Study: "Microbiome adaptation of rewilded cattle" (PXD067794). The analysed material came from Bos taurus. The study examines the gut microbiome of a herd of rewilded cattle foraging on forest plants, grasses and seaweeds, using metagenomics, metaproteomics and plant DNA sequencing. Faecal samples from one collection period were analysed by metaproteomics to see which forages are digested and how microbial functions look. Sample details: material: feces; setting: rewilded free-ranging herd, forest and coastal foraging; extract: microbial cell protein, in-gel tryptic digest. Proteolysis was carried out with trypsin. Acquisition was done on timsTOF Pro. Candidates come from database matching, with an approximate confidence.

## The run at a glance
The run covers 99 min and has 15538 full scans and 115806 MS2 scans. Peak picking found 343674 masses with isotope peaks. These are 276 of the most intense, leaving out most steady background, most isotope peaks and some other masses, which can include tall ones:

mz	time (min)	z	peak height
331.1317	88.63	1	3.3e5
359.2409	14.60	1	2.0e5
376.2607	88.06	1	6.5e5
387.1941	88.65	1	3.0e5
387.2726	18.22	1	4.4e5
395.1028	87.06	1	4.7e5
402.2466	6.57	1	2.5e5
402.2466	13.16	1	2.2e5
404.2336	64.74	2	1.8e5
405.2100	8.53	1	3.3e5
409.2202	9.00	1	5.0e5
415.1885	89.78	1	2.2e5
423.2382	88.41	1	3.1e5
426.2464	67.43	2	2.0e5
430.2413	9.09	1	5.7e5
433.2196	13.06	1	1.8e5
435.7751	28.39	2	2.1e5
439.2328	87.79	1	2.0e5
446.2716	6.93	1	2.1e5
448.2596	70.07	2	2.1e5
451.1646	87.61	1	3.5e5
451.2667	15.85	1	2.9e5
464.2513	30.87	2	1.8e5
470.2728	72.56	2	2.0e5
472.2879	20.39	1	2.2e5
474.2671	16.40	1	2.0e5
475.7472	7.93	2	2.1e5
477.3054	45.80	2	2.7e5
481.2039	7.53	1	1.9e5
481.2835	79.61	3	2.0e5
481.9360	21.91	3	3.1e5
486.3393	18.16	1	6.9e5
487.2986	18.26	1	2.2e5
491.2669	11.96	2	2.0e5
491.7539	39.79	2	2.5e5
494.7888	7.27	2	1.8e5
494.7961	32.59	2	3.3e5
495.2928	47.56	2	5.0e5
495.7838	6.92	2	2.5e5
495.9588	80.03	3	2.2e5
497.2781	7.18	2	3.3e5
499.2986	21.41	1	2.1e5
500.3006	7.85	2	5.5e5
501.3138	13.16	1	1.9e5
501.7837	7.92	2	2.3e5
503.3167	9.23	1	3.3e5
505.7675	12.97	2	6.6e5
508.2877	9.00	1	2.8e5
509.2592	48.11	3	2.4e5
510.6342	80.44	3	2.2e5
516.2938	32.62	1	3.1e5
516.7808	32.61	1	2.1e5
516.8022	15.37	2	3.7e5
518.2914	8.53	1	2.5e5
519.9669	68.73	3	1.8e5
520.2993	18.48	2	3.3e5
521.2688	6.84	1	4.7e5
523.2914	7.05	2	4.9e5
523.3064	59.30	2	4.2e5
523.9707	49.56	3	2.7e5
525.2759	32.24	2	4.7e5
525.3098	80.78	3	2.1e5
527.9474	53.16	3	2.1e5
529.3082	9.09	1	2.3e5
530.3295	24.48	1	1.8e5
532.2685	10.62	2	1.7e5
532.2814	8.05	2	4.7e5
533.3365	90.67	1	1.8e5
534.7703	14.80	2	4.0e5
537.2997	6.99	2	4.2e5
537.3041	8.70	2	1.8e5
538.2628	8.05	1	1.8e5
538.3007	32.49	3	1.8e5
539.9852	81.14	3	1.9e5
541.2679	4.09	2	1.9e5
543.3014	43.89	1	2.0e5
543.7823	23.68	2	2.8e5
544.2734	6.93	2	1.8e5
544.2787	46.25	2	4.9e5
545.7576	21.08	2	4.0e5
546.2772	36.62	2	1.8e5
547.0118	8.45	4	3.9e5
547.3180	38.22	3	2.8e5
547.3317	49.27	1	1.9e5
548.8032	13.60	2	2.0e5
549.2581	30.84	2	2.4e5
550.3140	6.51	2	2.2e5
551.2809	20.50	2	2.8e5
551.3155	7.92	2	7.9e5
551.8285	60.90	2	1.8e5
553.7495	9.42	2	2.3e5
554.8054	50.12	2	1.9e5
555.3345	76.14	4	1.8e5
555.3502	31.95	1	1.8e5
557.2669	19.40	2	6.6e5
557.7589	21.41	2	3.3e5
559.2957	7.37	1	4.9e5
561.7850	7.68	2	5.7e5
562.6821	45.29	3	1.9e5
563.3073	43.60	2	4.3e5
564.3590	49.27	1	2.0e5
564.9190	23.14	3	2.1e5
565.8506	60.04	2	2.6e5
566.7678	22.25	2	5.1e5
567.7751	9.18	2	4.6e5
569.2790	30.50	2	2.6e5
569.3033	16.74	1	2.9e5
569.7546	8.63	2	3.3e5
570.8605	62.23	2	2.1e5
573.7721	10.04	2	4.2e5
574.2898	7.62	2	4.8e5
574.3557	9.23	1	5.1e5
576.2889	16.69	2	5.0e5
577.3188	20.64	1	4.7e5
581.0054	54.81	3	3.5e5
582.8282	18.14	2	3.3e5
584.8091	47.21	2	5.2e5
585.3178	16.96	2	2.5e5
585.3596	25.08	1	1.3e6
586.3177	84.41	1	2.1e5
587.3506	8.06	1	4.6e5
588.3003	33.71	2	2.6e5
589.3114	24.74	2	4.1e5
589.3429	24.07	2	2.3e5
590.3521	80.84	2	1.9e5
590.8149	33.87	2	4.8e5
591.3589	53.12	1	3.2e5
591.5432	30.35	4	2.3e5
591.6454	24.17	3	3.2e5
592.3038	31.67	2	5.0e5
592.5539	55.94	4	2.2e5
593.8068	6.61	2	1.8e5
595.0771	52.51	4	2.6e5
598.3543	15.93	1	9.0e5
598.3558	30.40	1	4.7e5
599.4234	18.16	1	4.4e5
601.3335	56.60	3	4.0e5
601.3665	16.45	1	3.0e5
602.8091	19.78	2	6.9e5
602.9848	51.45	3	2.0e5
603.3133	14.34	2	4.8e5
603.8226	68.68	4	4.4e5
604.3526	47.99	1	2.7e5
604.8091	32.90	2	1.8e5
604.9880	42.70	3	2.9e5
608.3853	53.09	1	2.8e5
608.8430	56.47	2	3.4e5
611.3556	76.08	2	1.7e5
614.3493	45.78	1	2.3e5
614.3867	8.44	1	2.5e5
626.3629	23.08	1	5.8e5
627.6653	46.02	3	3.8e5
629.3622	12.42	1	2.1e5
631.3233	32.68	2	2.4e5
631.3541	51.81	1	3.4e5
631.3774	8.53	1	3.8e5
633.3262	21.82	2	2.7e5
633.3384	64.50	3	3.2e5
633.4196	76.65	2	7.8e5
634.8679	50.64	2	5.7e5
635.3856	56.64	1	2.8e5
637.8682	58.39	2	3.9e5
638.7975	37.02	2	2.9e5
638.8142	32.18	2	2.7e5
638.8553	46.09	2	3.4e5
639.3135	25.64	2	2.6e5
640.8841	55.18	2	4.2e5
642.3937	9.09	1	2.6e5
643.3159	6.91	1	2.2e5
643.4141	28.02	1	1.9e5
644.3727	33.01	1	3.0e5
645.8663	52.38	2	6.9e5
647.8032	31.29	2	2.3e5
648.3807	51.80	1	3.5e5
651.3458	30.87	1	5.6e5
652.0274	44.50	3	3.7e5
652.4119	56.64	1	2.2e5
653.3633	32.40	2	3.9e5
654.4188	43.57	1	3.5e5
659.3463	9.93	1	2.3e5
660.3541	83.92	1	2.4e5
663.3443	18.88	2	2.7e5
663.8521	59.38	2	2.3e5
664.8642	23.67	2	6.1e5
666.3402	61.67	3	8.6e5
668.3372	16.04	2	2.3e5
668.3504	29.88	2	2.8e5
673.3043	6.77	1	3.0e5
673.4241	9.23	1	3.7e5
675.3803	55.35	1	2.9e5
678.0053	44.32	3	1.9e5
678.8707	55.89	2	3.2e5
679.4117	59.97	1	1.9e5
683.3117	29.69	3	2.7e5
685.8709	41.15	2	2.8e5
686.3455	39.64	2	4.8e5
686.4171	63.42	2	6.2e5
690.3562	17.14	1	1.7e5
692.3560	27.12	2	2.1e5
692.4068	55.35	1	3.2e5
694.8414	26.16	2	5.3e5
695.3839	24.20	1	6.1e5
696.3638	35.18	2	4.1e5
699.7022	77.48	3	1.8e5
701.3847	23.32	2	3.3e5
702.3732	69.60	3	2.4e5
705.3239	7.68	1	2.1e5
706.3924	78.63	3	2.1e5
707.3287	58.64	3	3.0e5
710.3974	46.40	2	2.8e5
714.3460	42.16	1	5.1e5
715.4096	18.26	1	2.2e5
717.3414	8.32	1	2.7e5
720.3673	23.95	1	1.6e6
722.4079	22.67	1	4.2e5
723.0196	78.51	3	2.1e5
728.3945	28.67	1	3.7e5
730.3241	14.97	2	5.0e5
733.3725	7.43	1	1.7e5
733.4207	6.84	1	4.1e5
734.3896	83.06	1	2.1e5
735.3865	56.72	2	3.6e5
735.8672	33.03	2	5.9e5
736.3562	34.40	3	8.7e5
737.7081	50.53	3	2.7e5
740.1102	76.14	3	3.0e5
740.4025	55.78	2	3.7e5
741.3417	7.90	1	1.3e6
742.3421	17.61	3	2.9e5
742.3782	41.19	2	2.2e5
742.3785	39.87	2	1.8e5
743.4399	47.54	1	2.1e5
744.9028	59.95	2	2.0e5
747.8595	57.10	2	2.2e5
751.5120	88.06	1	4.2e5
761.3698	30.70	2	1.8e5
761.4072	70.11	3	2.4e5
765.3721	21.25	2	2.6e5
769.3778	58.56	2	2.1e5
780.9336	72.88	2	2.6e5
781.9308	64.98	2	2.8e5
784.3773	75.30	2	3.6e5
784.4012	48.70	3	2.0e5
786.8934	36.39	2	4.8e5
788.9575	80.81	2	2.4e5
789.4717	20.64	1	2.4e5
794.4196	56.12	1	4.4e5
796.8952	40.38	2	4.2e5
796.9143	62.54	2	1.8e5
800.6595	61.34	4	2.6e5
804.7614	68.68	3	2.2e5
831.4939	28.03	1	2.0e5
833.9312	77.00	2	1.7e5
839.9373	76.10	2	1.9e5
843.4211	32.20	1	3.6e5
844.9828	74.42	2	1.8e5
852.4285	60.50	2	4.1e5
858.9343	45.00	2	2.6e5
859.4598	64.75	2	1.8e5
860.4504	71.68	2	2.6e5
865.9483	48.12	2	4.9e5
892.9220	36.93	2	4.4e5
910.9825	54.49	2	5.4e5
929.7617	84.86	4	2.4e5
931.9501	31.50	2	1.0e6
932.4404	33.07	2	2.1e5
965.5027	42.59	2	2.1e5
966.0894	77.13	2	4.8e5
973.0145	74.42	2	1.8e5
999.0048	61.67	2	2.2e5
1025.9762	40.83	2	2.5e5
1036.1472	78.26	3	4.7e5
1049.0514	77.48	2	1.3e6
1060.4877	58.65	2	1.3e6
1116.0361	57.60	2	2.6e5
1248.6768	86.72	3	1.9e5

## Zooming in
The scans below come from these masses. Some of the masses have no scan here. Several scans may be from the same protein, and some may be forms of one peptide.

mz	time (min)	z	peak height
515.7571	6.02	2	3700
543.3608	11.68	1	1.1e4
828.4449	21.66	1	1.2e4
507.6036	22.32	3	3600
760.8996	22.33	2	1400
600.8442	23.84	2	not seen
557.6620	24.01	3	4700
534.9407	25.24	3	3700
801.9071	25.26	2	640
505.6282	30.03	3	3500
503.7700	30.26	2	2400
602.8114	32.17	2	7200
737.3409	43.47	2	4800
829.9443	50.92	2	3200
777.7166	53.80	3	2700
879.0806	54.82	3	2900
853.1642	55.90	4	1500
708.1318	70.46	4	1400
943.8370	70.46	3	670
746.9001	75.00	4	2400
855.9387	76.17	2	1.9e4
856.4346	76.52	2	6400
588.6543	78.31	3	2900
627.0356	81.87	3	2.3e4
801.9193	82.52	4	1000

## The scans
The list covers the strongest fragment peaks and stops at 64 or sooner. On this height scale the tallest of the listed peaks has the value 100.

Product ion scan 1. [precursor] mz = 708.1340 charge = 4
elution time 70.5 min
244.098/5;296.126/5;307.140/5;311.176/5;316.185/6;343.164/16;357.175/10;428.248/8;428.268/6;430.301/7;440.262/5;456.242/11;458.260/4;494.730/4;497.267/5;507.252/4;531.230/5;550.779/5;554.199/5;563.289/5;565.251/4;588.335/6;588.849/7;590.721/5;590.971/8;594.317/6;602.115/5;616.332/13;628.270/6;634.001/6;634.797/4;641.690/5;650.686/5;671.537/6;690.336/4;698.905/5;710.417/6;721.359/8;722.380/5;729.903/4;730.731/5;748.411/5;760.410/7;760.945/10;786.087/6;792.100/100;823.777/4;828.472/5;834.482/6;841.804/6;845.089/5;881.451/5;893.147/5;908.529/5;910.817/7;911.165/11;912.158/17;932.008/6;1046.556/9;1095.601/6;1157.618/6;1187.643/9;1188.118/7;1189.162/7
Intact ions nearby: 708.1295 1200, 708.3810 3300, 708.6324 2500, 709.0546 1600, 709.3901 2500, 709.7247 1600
Sequence: VGDAIPSVEVFEKEPGNKVNLAELFK
Reliability: 0.90
Ions assigned: 343.164 b4; 456.242 b5; 458.260 y8-H2O++; 588.335 y10++; 729.903 y13++; 730.731 y19+++; 792.100 y21+++; 834.482 y7; 910.817 y25+++; 932.008 y16++; 1046.556 b20-H2O++; 1095.601 y19++; 1187.643 y21++

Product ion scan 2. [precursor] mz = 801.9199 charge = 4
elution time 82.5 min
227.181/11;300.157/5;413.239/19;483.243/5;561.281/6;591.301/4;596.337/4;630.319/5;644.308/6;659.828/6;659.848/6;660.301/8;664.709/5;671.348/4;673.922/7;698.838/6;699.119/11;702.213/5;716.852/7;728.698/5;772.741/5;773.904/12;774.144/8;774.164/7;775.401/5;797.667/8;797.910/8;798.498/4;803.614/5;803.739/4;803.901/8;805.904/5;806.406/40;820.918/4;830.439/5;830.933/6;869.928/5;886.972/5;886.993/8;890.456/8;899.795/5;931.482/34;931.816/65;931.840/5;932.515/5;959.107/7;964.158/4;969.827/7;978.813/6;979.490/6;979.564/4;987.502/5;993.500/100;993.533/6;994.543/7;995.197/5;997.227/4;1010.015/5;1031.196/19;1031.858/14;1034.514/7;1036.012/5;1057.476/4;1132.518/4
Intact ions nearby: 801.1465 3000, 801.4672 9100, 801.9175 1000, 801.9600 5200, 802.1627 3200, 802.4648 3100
Sequence: LLADPSGTFGKETDLLLDDSLLFLFGNHR
Reliability: 0.90
Ions assigned: 300.157 int LAD; 413.239 b4; 483.243 y4; 630.319 y5; 659.848 y11++; 716.852 b14++; 773.904 y13++; 797.667 p-NH3++++; 820.918 b16-H2O++; 830.439 y14++; 830.933 y14++ 13C; 886.993 y15++; 890.456 y7; 931.482 y25+++; 931.816 y25+++ 13C; 969.827 y26+++; 993.500 y27+++; 1031.196 y28+++; 1036.012 b20-H2O++

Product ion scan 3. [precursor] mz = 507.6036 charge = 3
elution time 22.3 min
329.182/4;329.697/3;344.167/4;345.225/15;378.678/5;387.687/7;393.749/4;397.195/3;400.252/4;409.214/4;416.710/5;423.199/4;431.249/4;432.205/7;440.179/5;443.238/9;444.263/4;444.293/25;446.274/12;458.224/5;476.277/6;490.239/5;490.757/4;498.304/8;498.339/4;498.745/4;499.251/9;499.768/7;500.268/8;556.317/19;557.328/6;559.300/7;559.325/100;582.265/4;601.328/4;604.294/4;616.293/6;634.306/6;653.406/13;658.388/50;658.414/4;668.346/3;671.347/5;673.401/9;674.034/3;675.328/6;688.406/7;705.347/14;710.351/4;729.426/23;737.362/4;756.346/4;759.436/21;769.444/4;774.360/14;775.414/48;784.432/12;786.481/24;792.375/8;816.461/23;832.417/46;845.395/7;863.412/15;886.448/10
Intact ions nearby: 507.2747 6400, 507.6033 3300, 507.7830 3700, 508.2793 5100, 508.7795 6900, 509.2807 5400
Sequence: TSKDTTASAVDVGLR
Reliability: 0.99
Ions assigned: 329.182 int ASAV; 329.697 y6++; 344.167 b7-H2O++; 345.225 y3; 387.687 b8-H2O++; 423.199 b9-H2O++; 432.205 b4; 444.293 y4; 559.325 y5; 616.293 b6-H2O; 634.306 b6; 658.388 y6; 705.347 b7; 729.426 y7; 774.360 b8-H2O; 792.375 b8; 816.461 y8; 845.395 b9-H2O; 863.412 b9

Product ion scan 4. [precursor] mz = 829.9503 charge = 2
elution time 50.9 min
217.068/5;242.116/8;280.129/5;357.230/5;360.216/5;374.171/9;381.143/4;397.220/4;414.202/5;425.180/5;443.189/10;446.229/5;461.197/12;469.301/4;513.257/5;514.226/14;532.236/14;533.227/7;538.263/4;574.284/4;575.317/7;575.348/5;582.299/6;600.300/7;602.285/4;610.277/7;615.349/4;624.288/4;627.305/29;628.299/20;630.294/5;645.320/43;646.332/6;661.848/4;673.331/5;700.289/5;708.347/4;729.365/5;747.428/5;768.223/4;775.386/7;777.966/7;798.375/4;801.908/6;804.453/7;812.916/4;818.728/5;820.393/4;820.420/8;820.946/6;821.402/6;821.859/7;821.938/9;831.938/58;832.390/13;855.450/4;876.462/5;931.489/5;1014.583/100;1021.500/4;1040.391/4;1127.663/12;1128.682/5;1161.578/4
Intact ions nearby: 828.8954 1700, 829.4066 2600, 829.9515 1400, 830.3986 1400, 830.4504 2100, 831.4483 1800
Sequence: ASNTSALPIGEIATVSK
Reliability: 0.85
Ions assigned: 374.171 b4; 443.189 b5-H2O; 461.197 b5; 514.226 b6-H2O; 532.236 b6; 627.305 b7-H2O; 628.299 b7-NH3; 645.320 b7; 747.428 y7; 804.453 y8; 820.946 p-H2O++; 855.450 b9; 1014.583 y10; 1127.663 y11

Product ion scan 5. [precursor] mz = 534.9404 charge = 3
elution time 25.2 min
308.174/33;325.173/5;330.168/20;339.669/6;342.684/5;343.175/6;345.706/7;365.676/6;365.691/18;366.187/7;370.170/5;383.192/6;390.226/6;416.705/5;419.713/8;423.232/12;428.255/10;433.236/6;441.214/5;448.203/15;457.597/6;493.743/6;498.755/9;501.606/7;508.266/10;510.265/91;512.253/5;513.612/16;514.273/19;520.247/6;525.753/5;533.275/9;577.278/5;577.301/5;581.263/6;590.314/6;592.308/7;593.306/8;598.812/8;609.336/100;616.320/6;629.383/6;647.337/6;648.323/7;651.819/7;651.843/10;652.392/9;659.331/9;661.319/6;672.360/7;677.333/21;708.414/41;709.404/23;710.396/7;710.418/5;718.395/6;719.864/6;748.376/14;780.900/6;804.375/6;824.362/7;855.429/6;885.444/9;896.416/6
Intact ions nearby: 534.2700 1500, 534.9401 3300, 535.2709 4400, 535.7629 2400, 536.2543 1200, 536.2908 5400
Sequence: HVAPQGSAM(+15.99)VVSTFR
Reliability: 0.99
Ions assigned: 308.174 b3; 330.168 b7-H2O++; 345.706 y6-H2O++; 365.691 b8-H2O++; 370.170 int PQGS; 419.713 y7-NH3++; 423.232 y3; 448.203 b9++; 510.265 y4; 533.275 b5; 590.314 b6; 592.308 y5-NH3; 609.336 y5; 616.320 y12-CH4SO++; 648.323 y12++; 659.331 b7-H2O; 677.333 b7; 708.414 y6; 748.376 b8; 855.429 y7

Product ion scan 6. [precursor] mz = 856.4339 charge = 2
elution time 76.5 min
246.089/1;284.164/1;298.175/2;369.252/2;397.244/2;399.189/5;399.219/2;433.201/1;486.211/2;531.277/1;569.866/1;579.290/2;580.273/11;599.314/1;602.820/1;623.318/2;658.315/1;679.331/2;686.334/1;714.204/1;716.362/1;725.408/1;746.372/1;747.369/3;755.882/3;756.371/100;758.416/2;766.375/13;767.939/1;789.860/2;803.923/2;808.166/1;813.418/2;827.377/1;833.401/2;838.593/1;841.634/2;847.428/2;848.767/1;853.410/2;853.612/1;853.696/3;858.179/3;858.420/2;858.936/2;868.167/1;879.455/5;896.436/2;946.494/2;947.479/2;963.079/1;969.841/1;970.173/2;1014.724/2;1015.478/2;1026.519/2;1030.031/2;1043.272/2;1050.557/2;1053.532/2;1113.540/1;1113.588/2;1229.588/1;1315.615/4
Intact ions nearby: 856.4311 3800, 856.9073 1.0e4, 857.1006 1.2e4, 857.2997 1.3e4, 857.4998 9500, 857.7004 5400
Sequence: SLPVSDSFLSVFEQ(+0.98)R
Reliability: 0.98
Ions assigned: 298.175 b3; 369.252 a4; 397.244 b4; 399.189 int PVSD; 433.201 y3; 580.273 y4; 599.314 b6; 658.315 y11++; 679.331 y5; 686.334 b7; 747.369 y13-H2O++; 756.371 y13++; 766.375 y6; 803.923 y14-H2O++; 833.401 b8; 847.428 p-H2O++; 879.455 y7; 946.494 b9; 1026.519 y8; 1113.540 y9; 1315.615 y11

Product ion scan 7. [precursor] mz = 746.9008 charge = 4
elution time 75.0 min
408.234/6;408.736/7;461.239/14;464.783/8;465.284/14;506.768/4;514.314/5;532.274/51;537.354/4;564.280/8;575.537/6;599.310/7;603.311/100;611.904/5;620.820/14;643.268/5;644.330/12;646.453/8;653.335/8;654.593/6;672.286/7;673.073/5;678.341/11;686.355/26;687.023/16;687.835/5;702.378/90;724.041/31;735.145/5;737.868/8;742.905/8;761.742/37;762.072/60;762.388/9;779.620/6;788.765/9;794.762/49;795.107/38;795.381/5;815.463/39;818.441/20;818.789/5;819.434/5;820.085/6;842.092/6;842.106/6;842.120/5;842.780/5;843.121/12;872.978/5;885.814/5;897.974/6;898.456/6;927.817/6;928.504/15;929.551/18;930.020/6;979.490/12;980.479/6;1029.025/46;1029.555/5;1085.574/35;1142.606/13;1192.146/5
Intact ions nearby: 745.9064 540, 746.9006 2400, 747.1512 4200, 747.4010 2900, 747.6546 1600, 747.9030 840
Sequence: M(+15.99)TYYLVKTVDVLPTGVEPFIVEGRNK
Reliability: 0.60
Ions assigned: 408.234 y7++; 603.311 y5; 702.378 y6; 815.463 y7; 819.434 y15-H2O++

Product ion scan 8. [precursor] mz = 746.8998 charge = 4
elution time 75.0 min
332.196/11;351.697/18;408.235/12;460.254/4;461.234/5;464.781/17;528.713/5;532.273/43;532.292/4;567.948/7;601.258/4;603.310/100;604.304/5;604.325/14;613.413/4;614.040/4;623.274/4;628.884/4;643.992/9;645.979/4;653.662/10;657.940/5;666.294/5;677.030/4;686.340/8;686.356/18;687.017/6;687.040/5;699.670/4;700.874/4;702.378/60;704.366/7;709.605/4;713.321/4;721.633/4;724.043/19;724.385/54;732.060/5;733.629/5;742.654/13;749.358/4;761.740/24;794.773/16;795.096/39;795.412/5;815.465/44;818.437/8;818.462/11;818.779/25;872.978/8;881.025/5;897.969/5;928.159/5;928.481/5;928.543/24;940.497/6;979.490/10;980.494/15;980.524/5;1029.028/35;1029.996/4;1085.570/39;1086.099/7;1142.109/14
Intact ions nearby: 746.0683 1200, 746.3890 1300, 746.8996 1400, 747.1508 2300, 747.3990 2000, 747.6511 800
Sequence: no confident match

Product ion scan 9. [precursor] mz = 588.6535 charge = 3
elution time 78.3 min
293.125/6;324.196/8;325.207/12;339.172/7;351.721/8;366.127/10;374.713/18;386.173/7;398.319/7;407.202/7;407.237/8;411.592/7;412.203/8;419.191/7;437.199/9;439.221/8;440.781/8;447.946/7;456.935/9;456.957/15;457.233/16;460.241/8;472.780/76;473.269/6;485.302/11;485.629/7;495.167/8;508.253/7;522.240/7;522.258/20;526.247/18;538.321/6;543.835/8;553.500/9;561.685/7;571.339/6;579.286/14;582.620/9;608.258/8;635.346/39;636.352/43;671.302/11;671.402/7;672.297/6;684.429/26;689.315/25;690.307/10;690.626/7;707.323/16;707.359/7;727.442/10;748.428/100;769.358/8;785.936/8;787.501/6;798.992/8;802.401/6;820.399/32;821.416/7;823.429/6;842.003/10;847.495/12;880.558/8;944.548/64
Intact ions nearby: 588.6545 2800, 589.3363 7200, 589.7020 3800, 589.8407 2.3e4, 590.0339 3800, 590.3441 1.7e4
Sequence: EIVDSYLPVILDM(+15.99)IK
Reliability: 0.99
Ions assigned: 324.196 b3-H2O; 366.127 int DSY; 374.713 y6++; 407.237 y3; 439.221 b4-H2O; 440.781 y8-CH4SO++; 457.233 b4; 472.780 y8++; 522.258 y4; 526.247 b5-H2O; 538.321 int PVILD; 635.346 y5; 684.429 y6-CH4SO; 689.315 b6-H2O; 707.323 b6; 748.428 y6; 802.401 b7-H2O; 820.399 b7; 847.495 y7; 944.548 y8

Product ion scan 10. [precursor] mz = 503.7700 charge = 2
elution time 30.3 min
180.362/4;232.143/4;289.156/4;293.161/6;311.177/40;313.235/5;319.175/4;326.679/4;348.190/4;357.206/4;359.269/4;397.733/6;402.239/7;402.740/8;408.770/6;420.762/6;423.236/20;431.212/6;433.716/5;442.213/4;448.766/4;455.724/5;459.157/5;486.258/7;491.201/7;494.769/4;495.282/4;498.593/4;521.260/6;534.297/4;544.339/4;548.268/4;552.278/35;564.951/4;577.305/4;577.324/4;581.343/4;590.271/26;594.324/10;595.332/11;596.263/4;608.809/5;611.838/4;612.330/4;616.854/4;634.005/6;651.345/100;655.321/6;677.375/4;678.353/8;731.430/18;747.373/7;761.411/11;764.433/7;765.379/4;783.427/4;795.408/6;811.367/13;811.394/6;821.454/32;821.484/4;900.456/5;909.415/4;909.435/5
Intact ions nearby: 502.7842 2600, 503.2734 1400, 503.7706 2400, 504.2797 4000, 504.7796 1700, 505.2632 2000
Sequence: none found

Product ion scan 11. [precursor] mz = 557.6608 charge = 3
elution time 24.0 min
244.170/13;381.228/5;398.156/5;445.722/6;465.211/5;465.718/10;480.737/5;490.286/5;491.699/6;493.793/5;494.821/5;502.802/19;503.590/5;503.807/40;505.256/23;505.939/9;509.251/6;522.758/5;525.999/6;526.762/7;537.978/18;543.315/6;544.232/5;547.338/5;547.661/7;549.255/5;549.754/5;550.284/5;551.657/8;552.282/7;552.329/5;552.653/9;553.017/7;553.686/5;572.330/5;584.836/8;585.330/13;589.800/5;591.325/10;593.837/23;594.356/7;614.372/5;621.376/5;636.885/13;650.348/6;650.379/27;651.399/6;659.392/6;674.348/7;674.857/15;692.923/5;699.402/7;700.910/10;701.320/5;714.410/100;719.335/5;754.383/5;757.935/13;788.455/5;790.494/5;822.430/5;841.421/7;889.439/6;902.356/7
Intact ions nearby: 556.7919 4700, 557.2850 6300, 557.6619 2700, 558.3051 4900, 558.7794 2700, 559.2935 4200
Sequence: RPPRPPSPISTIQPK
Reliability: 0.90
Ions assigned: 490.286 b4-NH3; 543.315 b10++; 551.657 p-H2O+++; 584.836 b11-H2O++; 585.330 b11-NH3++; 593.837 b11++; 650.379 b12++; 714.410 b13++; 757.935 y14++; 788.455 b7

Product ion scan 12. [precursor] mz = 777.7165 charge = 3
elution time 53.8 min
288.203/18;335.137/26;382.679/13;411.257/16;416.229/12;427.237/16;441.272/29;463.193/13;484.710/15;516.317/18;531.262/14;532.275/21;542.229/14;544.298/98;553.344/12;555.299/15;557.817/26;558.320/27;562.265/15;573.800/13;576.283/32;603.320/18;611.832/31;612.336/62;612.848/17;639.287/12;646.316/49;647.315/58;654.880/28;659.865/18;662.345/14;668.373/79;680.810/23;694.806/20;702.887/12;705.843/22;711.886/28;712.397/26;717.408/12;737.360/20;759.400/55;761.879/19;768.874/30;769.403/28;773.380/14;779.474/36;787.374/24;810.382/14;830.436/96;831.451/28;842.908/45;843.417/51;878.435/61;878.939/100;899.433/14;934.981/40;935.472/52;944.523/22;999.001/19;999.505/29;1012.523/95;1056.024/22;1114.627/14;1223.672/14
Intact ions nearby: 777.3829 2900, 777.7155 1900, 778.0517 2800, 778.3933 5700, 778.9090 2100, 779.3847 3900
Sequence: GYNQLAYDGKDYLALNEDLR
Reliability: 0.99
Ions assigned: 288.203 y2; 335.137 b3; 463.193 b4; 532.275 y4; 576.283 b5; 646.316 y5; 647.315 b6; 694.806 b12++; 759.400 y6; 810.382 b7; 830.436 y7; 842.908 y14++; 843.417 b15++; 878.435 y15++; 878.939 y15++ 13C; 934.981 y16++; 999.001 y17++; 999.505 y17++ 13C; 1056.024 y18++

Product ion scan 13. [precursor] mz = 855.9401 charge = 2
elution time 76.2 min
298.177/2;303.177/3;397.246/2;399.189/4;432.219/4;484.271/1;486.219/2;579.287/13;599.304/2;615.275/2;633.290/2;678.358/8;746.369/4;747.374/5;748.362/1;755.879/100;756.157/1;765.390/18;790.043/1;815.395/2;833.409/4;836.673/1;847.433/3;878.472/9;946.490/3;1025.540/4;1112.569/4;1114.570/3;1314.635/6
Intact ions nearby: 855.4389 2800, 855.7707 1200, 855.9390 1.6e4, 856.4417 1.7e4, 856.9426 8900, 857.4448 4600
Relative to scan 6, this peptide measures about 0.99 Da lighter. Recurring here: that scan's b3, b4, b6, b8 and b9. Moved by the same mass: scan 6's y3 to 432.219, y4 to 579.287, y5 to 678.358, y6 to 765.390, y7 to 878.472.
Sequence: SLPVSDSFLSVFEQR
Reliability: 0.99
Ions assigned: 298.177 b3; 303.177 y2; 397.246 b4; 399.189 int PVSD; 432.219 y3; 484.271 b5; 486.219 int PVSDS; 579.287 y4; 599.304 b6; 633.290 int PVSDSF; 678.358 y5; 747.374 y6-H2O; 748.362 y6-NH3; 755.879 y13++; 765.390 y6; 815.395 b8-H2O; 833.409 b8; 847.433 p-NH3++; 878.472 y7; 946.490 b9; 1025.540 y8; 1112.569 y9; 1114.570 b11-H2O; 1314.635 y11

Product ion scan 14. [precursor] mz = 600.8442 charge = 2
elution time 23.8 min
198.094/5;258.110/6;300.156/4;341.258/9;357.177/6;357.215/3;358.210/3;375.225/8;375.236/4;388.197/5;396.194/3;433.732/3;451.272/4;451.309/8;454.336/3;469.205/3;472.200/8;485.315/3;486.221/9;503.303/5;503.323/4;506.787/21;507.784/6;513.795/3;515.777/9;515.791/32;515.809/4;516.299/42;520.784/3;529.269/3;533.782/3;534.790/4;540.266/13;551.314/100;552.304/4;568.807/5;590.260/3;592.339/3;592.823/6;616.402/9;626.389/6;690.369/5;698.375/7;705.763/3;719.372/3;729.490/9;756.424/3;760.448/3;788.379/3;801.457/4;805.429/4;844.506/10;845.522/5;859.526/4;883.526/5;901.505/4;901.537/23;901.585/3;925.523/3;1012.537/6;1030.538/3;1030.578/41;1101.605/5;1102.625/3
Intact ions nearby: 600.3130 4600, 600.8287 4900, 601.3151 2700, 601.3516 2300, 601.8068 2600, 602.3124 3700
Sequence: EINDLLVKEK
Reliability: 0.90
Ions assigned: 357.177 b3; 472.200 b4; 485.315 y4-H2O; 503.323 y4; 592.339 p-NH3++; 616.402 y5; 698.375 b6; 729.490 y6; 844.506 y7; 925.523 b8

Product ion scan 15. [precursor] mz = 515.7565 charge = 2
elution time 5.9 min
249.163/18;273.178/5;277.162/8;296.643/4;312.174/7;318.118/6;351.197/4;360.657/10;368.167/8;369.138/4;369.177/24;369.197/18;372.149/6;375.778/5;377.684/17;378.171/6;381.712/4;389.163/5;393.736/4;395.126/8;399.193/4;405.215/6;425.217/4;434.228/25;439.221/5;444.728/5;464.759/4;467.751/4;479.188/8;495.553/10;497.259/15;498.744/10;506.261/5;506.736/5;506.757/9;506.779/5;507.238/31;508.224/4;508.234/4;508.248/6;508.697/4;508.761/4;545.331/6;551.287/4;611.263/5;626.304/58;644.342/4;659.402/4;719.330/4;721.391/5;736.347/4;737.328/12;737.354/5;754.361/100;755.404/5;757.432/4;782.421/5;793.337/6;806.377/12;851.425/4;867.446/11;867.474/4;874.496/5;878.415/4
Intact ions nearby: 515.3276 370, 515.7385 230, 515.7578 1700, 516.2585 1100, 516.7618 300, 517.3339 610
Sequence: YLQEQGHR
Reliability: 0.99
Ions assigned: 249.163 a2; 312.174 y2; 369.197 y3; 377.684 y6++; 405.215 b3; 425.217 y7-H2O++; 434.228 y7++; 497.259 y4; 506.757 p-H2O++; 507.238 p-NH3++; 626.304 y5; 719.330 b6; 736.347 y6-H2O; 737.328 y6-NH3; 754.361 y6; 867.446 y7

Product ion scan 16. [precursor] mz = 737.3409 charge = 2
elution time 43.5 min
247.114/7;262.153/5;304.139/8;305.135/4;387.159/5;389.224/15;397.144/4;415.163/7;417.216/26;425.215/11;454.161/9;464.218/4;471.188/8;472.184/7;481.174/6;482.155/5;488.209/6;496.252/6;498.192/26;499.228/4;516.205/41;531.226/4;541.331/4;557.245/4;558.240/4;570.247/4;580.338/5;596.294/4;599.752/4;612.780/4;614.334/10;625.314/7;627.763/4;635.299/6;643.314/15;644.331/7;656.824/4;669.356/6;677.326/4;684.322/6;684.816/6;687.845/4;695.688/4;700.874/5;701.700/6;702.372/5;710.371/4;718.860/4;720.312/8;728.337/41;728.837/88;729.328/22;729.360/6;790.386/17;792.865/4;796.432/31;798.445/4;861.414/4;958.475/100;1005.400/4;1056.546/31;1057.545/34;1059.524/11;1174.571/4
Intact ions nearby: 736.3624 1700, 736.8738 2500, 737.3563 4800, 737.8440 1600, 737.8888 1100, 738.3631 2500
Sequence: ADNNTPAFFAYSR
Reliability: 0.99
Ions assigned: 262.153 y2; 387.159 a4; 397.144 b4-H2O; 415.163 b4; 417.216 int TPAF; 425.215 y3; 488.209 a5; 496.252 y4; 498.192 b5-H2O; 516.205 b5; 625.314 y5-H2O; 635.299 y11-H2O++; 643.314 y5; 728.337 p-H2O++; 728.837 p-NH3++; 790.386 y6; 861.414 y7; 958.475 y8; 1059.524 y9

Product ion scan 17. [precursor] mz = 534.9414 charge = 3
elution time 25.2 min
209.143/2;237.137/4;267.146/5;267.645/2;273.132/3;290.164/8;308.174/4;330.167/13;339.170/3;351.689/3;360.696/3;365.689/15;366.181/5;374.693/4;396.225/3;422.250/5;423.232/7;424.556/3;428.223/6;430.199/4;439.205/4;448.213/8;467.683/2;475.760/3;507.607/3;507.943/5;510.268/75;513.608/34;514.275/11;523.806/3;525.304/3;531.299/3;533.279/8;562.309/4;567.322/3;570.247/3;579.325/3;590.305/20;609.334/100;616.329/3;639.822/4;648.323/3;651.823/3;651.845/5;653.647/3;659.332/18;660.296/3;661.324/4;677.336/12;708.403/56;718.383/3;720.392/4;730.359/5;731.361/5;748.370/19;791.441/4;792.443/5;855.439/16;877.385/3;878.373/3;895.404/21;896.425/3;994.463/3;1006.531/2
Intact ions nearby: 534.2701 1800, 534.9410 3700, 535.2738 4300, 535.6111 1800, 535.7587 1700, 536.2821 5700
The same precursor as scan 5 and at about the same time. The peaks in common include that scan's b8, b9++, y3, y4, y5, y6, y7 and y12++.
Sequence: HVAPQGSAM(+15.99)VVSTFR
Reliability: 0.99
Ions assigned: 209.143 a2; 237.137 b2; 267.146 b5++; 290.164 b3-H2O; 308.174 b3; 330.167 b7-H2O++; 339.170 b7++; 365.689 b8-H2O++; 366.181 b8-NH3++; 374.693 b8++; 396.225 y7-CH4SO++; 423.232 y3; 428.223 y7++; 439.205 b9-H2O++; 448.213 b9++; 510.268 y4; 513.608 p-CH4SO+++; 533.279 b5; 562.309 a6; 590.305 b6; 609.334 y5; 639.822 y12-NH3++; 648.323 y12++; 659.332 b7-H2O; 677.336 b7; 708.403 y6; 730.359 b8-H2O; 731.361 b8-NH3; 748.370 b8; 791.441 y7-CH4SO; 855.439 y7; 877.385 b9-H2O; 878.373 b9-NH3; 895.404 b9; 994.463 b10; 1006.531 y10-CH4SO

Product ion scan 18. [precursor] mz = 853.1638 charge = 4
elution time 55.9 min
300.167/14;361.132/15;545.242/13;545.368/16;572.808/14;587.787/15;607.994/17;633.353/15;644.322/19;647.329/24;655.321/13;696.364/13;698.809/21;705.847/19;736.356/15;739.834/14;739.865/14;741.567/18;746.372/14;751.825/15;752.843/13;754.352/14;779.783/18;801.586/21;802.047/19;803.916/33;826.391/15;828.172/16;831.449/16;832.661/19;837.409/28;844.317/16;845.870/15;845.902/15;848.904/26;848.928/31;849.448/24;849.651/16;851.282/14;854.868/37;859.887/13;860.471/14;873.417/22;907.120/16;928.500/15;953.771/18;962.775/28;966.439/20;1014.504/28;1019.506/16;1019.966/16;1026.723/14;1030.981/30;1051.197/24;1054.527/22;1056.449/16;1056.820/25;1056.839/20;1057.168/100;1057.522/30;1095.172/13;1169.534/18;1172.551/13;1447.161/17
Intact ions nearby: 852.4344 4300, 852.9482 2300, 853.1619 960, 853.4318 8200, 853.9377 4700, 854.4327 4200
Sequence: LQEEM(+15.99)LQREEAESTLQSFRQDVDNASLAR
Reliability: 0.90
Ions assigned: 696.364 y12++; 739.865 y13++; 746.372 y7; 803.916 y14++; 845.870 b14++; 848.904 p-NH3++++; 966.439 b16++; 1054.527 y19++; 1056.839 y27+++; 1447.161 b24++

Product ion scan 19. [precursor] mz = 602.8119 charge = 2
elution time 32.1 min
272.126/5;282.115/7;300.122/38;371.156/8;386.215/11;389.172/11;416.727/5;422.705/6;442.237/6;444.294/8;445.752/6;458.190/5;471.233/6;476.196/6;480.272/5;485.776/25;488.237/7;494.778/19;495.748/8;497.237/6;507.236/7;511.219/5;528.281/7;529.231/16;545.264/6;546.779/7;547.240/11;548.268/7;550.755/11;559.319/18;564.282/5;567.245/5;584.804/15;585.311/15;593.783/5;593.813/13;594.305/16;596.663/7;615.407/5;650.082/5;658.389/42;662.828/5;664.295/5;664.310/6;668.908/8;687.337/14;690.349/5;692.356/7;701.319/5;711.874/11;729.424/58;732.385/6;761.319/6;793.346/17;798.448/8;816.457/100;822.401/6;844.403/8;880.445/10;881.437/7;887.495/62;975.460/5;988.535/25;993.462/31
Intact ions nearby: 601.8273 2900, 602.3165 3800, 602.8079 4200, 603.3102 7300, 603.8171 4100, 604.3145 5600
Compared with scan 3, the neutral mass is about 316.18 Da lighter. Recurring here: scan 3's y4, y5, y6, y7 and y8. Moved by the same mass: that scan's b7 to 389.172 (b4 here), b8 to 476.196 (b5 here), b9 to 547.240 (b6 here).
Sequence: DTTASAVDVGLR
Reliability: 0.99
Ions assigned: 272.126 int DVG; 300.122 b3-H2O; 371.156 b4-H2O; 389.172 b4; 444.294 y4; 458.190 b5-H2O; 476.196 b5; 485.776 y10-H2O++; 494.778 y10++; 529.231 b6-H2O; 547.240 b6; 559.319 y5; 593.813 p-H2O++; 594.305 p-NH3++; 658.389 y6; 729.424 y7; 761.319 b8; 798.448 y8-H2O; 816.457 y8; 887.495 y9; 988.535 y10

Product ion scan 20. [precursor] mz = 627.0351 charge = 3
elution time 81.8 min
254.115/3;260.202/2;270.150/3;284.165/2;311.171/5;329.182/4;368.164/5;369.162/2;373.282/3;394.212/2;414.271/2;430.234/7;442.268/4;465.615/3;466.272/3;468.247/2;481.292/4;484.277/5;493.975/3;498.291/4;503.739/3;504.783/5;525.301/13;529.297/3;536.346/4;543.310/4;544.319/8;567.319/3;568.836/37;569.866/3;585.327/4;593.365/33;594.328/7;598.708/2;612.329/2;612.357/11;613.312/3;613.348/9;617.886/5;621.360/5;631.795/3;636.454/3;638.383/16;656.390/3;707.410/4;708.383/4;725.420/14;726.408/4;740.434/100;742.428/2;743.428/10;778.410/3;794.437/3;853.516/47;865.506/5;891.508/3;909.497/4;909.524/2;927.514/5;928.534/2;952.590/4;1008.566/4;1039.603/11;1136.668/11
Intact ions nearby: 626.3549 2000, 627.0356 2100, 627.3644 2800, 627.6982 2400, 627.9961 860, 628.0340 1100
Sequence: unidentified

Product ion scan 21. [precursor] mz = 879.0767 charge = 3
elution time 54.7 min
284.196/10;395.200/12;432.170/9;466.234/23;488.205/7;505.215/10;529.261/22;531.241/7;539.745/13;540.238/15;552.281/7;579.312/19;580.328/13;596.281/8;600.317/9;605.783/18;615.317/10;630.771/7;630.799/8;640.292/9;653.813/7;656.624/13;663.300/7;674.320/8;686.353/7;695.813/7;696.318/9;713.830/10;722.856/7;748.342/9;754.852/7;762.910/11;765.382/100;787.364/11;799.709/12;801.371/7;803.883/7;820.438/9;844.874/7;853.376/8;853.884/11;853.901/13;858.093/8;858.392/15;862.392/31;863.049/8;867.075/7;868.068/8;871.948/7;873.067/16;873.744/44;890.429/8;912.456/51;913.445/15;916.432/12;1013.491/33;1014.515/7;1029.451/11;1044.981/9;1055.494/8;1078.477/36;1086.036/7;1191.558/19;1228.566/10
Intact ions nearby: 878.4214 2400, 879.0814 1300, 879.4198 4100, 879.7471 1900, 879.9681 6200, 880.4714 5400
Sequence: TGIEQGSNAGYLSESQTFGELAM(+15.99)TK
Reliability: 0.99
Ions assigned: 395.200 y3; 432.170 int SESQ; 466.234 y4; 529.261 b5; 579.312 y5; 605.783 y11-H2O++; 713.830 y13-H2O++; 748.342 y7-NH3; 765.382 y7; 787.364 b8; 858.392 b9; 873.067 p-H2O+++; 912.456 y8; 916.432 y17-NH3++; 1013.491 y9; 1044.981 y20-H2O++; 1078.477 b11; 1191.558 b12; 1228.566 y11

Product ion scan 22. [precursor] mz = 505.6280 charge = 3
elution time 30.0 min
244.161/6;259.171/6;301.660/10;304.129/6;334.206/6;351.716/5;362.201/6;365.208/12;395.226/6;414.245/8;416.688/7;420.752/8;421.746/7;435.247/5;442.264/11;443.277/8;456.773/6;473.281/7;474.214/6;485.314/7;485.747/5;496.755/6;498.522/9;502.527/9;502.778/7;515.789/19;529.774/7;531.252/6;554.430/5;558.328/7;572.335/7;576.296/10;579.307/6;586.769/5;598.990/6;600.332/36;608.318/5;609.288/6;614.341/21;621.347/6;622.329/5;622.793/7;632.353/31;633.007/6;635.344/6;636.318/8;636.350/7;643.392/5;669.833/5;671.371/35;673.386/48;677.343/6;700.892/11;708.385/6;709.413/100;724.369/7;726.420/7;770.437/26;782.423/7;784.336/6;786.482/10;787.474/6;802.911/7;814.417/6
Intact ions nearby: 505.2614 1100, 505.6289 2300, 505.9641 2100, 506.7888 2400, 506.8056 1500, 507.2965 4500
Against scan 11, this peptide measures about 156.10 Da lighter. Shifted by that mass, divided by the ion's charge: that scan's b7 to 632.353 (b6 here), b11++ to 515.789 (b10++ here), b12++ to 572.335 (b11++ here), b13++ to 636.350 (b12++ here).
Sequence: PPRPPSPISTIQPK
Reliability: 0.99
Ions assigned: 244.161 y2; 365.208 b7++; 421.746 b8++; 442.264 y8++; 473.281 y13+++; 485.314 y4; 515.789 b10++; 572.335 b11++; 614.341 b6-H2O; 632.353 b6; 636.350 b12++; 673.386 y6; 700.892 y13-NH3++; 709.413 y13++; 786.482 y7

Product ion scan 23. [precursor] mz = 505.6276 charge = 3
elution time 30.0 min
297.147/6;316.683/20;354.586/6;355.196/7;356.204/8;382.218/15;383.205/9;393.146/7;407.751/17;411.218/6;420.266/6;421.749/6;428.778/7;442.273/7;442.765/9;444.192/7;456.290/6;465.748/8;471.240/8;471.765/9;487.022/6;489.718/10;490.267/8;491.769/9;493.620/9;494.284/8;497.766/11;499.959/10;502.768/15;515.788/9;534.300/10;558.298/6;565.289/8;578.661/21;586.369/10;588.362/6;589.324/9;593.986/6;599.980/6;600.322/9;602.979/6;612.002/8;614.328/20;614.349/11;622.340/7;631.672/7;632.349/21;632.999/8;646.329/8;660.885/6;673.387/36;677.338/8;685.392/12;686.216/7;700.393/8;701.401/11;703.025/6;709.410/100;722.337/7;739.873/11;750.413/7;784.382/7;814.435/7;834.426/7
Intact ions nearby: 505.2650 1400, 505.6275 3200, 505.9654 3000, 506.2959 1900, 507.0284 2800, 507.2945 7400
Same precursor as scan 22 and at about the same time. Recurring here: that scan's b6, b8++, b10++, y6, y8++ and y13++.
Sequence: PPRPPSPISTIQPK
Reliability: 0.70
Ions assigned: 316.683 b6++; 355.196 y3-NH3; 356.204 b7-H2O++; 421.749 b8++; 442.273 y8++; 499.959 p-NH3+++; 515.788 b10++; 534.300 y10++; 614.349 b6-H2O; 632.349 b6; 660.885 y12++; 673.387 y6; 700.393 y13-H2O++; 709.410 y13++

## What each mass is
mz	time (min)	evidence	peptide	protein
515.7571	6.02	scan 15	YLQEQGHR	C8G
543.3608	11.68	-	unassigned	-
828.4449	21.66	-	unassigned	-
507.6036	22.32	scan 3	TSKDTTASAVDVGLR	HADHA
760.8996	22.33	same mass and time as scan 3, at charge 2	TSKDTTASAVDVGLR	HADHA
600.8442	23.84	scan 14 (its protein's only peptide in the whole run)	EINDLLVKEK	BBOF1 (rests on one peptide)
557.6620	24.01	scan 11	RPPRPPSPISTIQPK	C8G
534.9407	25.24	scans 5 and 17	HVAPQGSAM(+15.99)VVSTFR	C8G
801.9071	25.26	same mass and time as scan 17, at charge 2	HVAPQGSAM(+15.99)VVSTFR	C8G
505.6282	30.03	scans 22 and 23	PPRPPSPISTIQPK	C8G
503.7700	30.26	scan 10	unassigned	-
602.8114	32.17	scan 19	DTTASAVDVGLR	HADHA
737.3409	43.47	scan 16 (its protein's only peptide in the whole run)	ADNNTPAFFAYSR	Ig-like domain-containing protein (A0AAA9U1D2) (rests on one peptide)
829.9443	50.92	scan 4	ASNTSALPIGEIATVSK	HADHA
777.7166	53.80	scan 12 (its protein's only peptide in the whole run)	GYNQLAYDGKDYLALNEDLR	Non-classical MHC class I antigen NC1*00601 (A0A0K1L4Z1) (rests on one peptide)
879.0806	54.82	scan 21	TGIEQGSNAGYLSESQTFGELAM(+15.99)TK	HADHA
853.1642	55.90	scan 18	LQEEM(+15.99)LQREEAESTLQSFRQDVDNASLAR	VIM
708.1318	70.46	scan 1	VGDAIPSVEVFEKEPGNKVNLAELFK	PRDX5
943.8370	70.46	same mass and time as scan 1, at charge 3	VGDAIPSVEVFEKEPGNKVNLAELFK	PRDX5
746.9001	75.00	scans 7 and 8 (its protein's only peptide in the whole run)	M(+15.99)TYYLVKTVDVLPTGVEPFIVEGRNK (uncertain)	ZAN, if the peptide is right (rests on one peptide)
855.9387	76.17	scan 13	SLPVSDSFLSVFEQR	C8G
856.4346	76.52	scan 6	SLPVSDSFLSVFEQ(+0.98)R	C8G
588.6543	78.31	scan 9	EIVDSYLPVILDM(+15.99)IK	PSAP
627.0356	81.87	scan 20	unassigned	-
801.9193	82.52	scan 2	LLADPSGTFGKETDLLLDDSLLFLFGNHR	PRDX5

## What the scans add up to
- Scans 1 and 2: 2 peptides of Peroxiredoxin-5, mitochondrial (PRDX5, Q9BGI1). These scans cover residues 63-88 and 154-182 of its 219 residues.
- Scans 3, 4, 19 and 21: 4 peptides of Trifunctional enzyme subunit alpha, mitochondrial (HADHA, Q3SZ00). These scans cover residues 310-334, 473-489 and 517-531 of its 763 residues.
- Scans 5, 6, 11, 13, 15, 17 and 22: 5 peptides of Complement component C8 gamma chain (C8G, A0A3Q1MRQ2). These scans cover residues 175-189, 212-219, 226-240 and 304-318 of its 352 residues. Scan 23 may belong here too.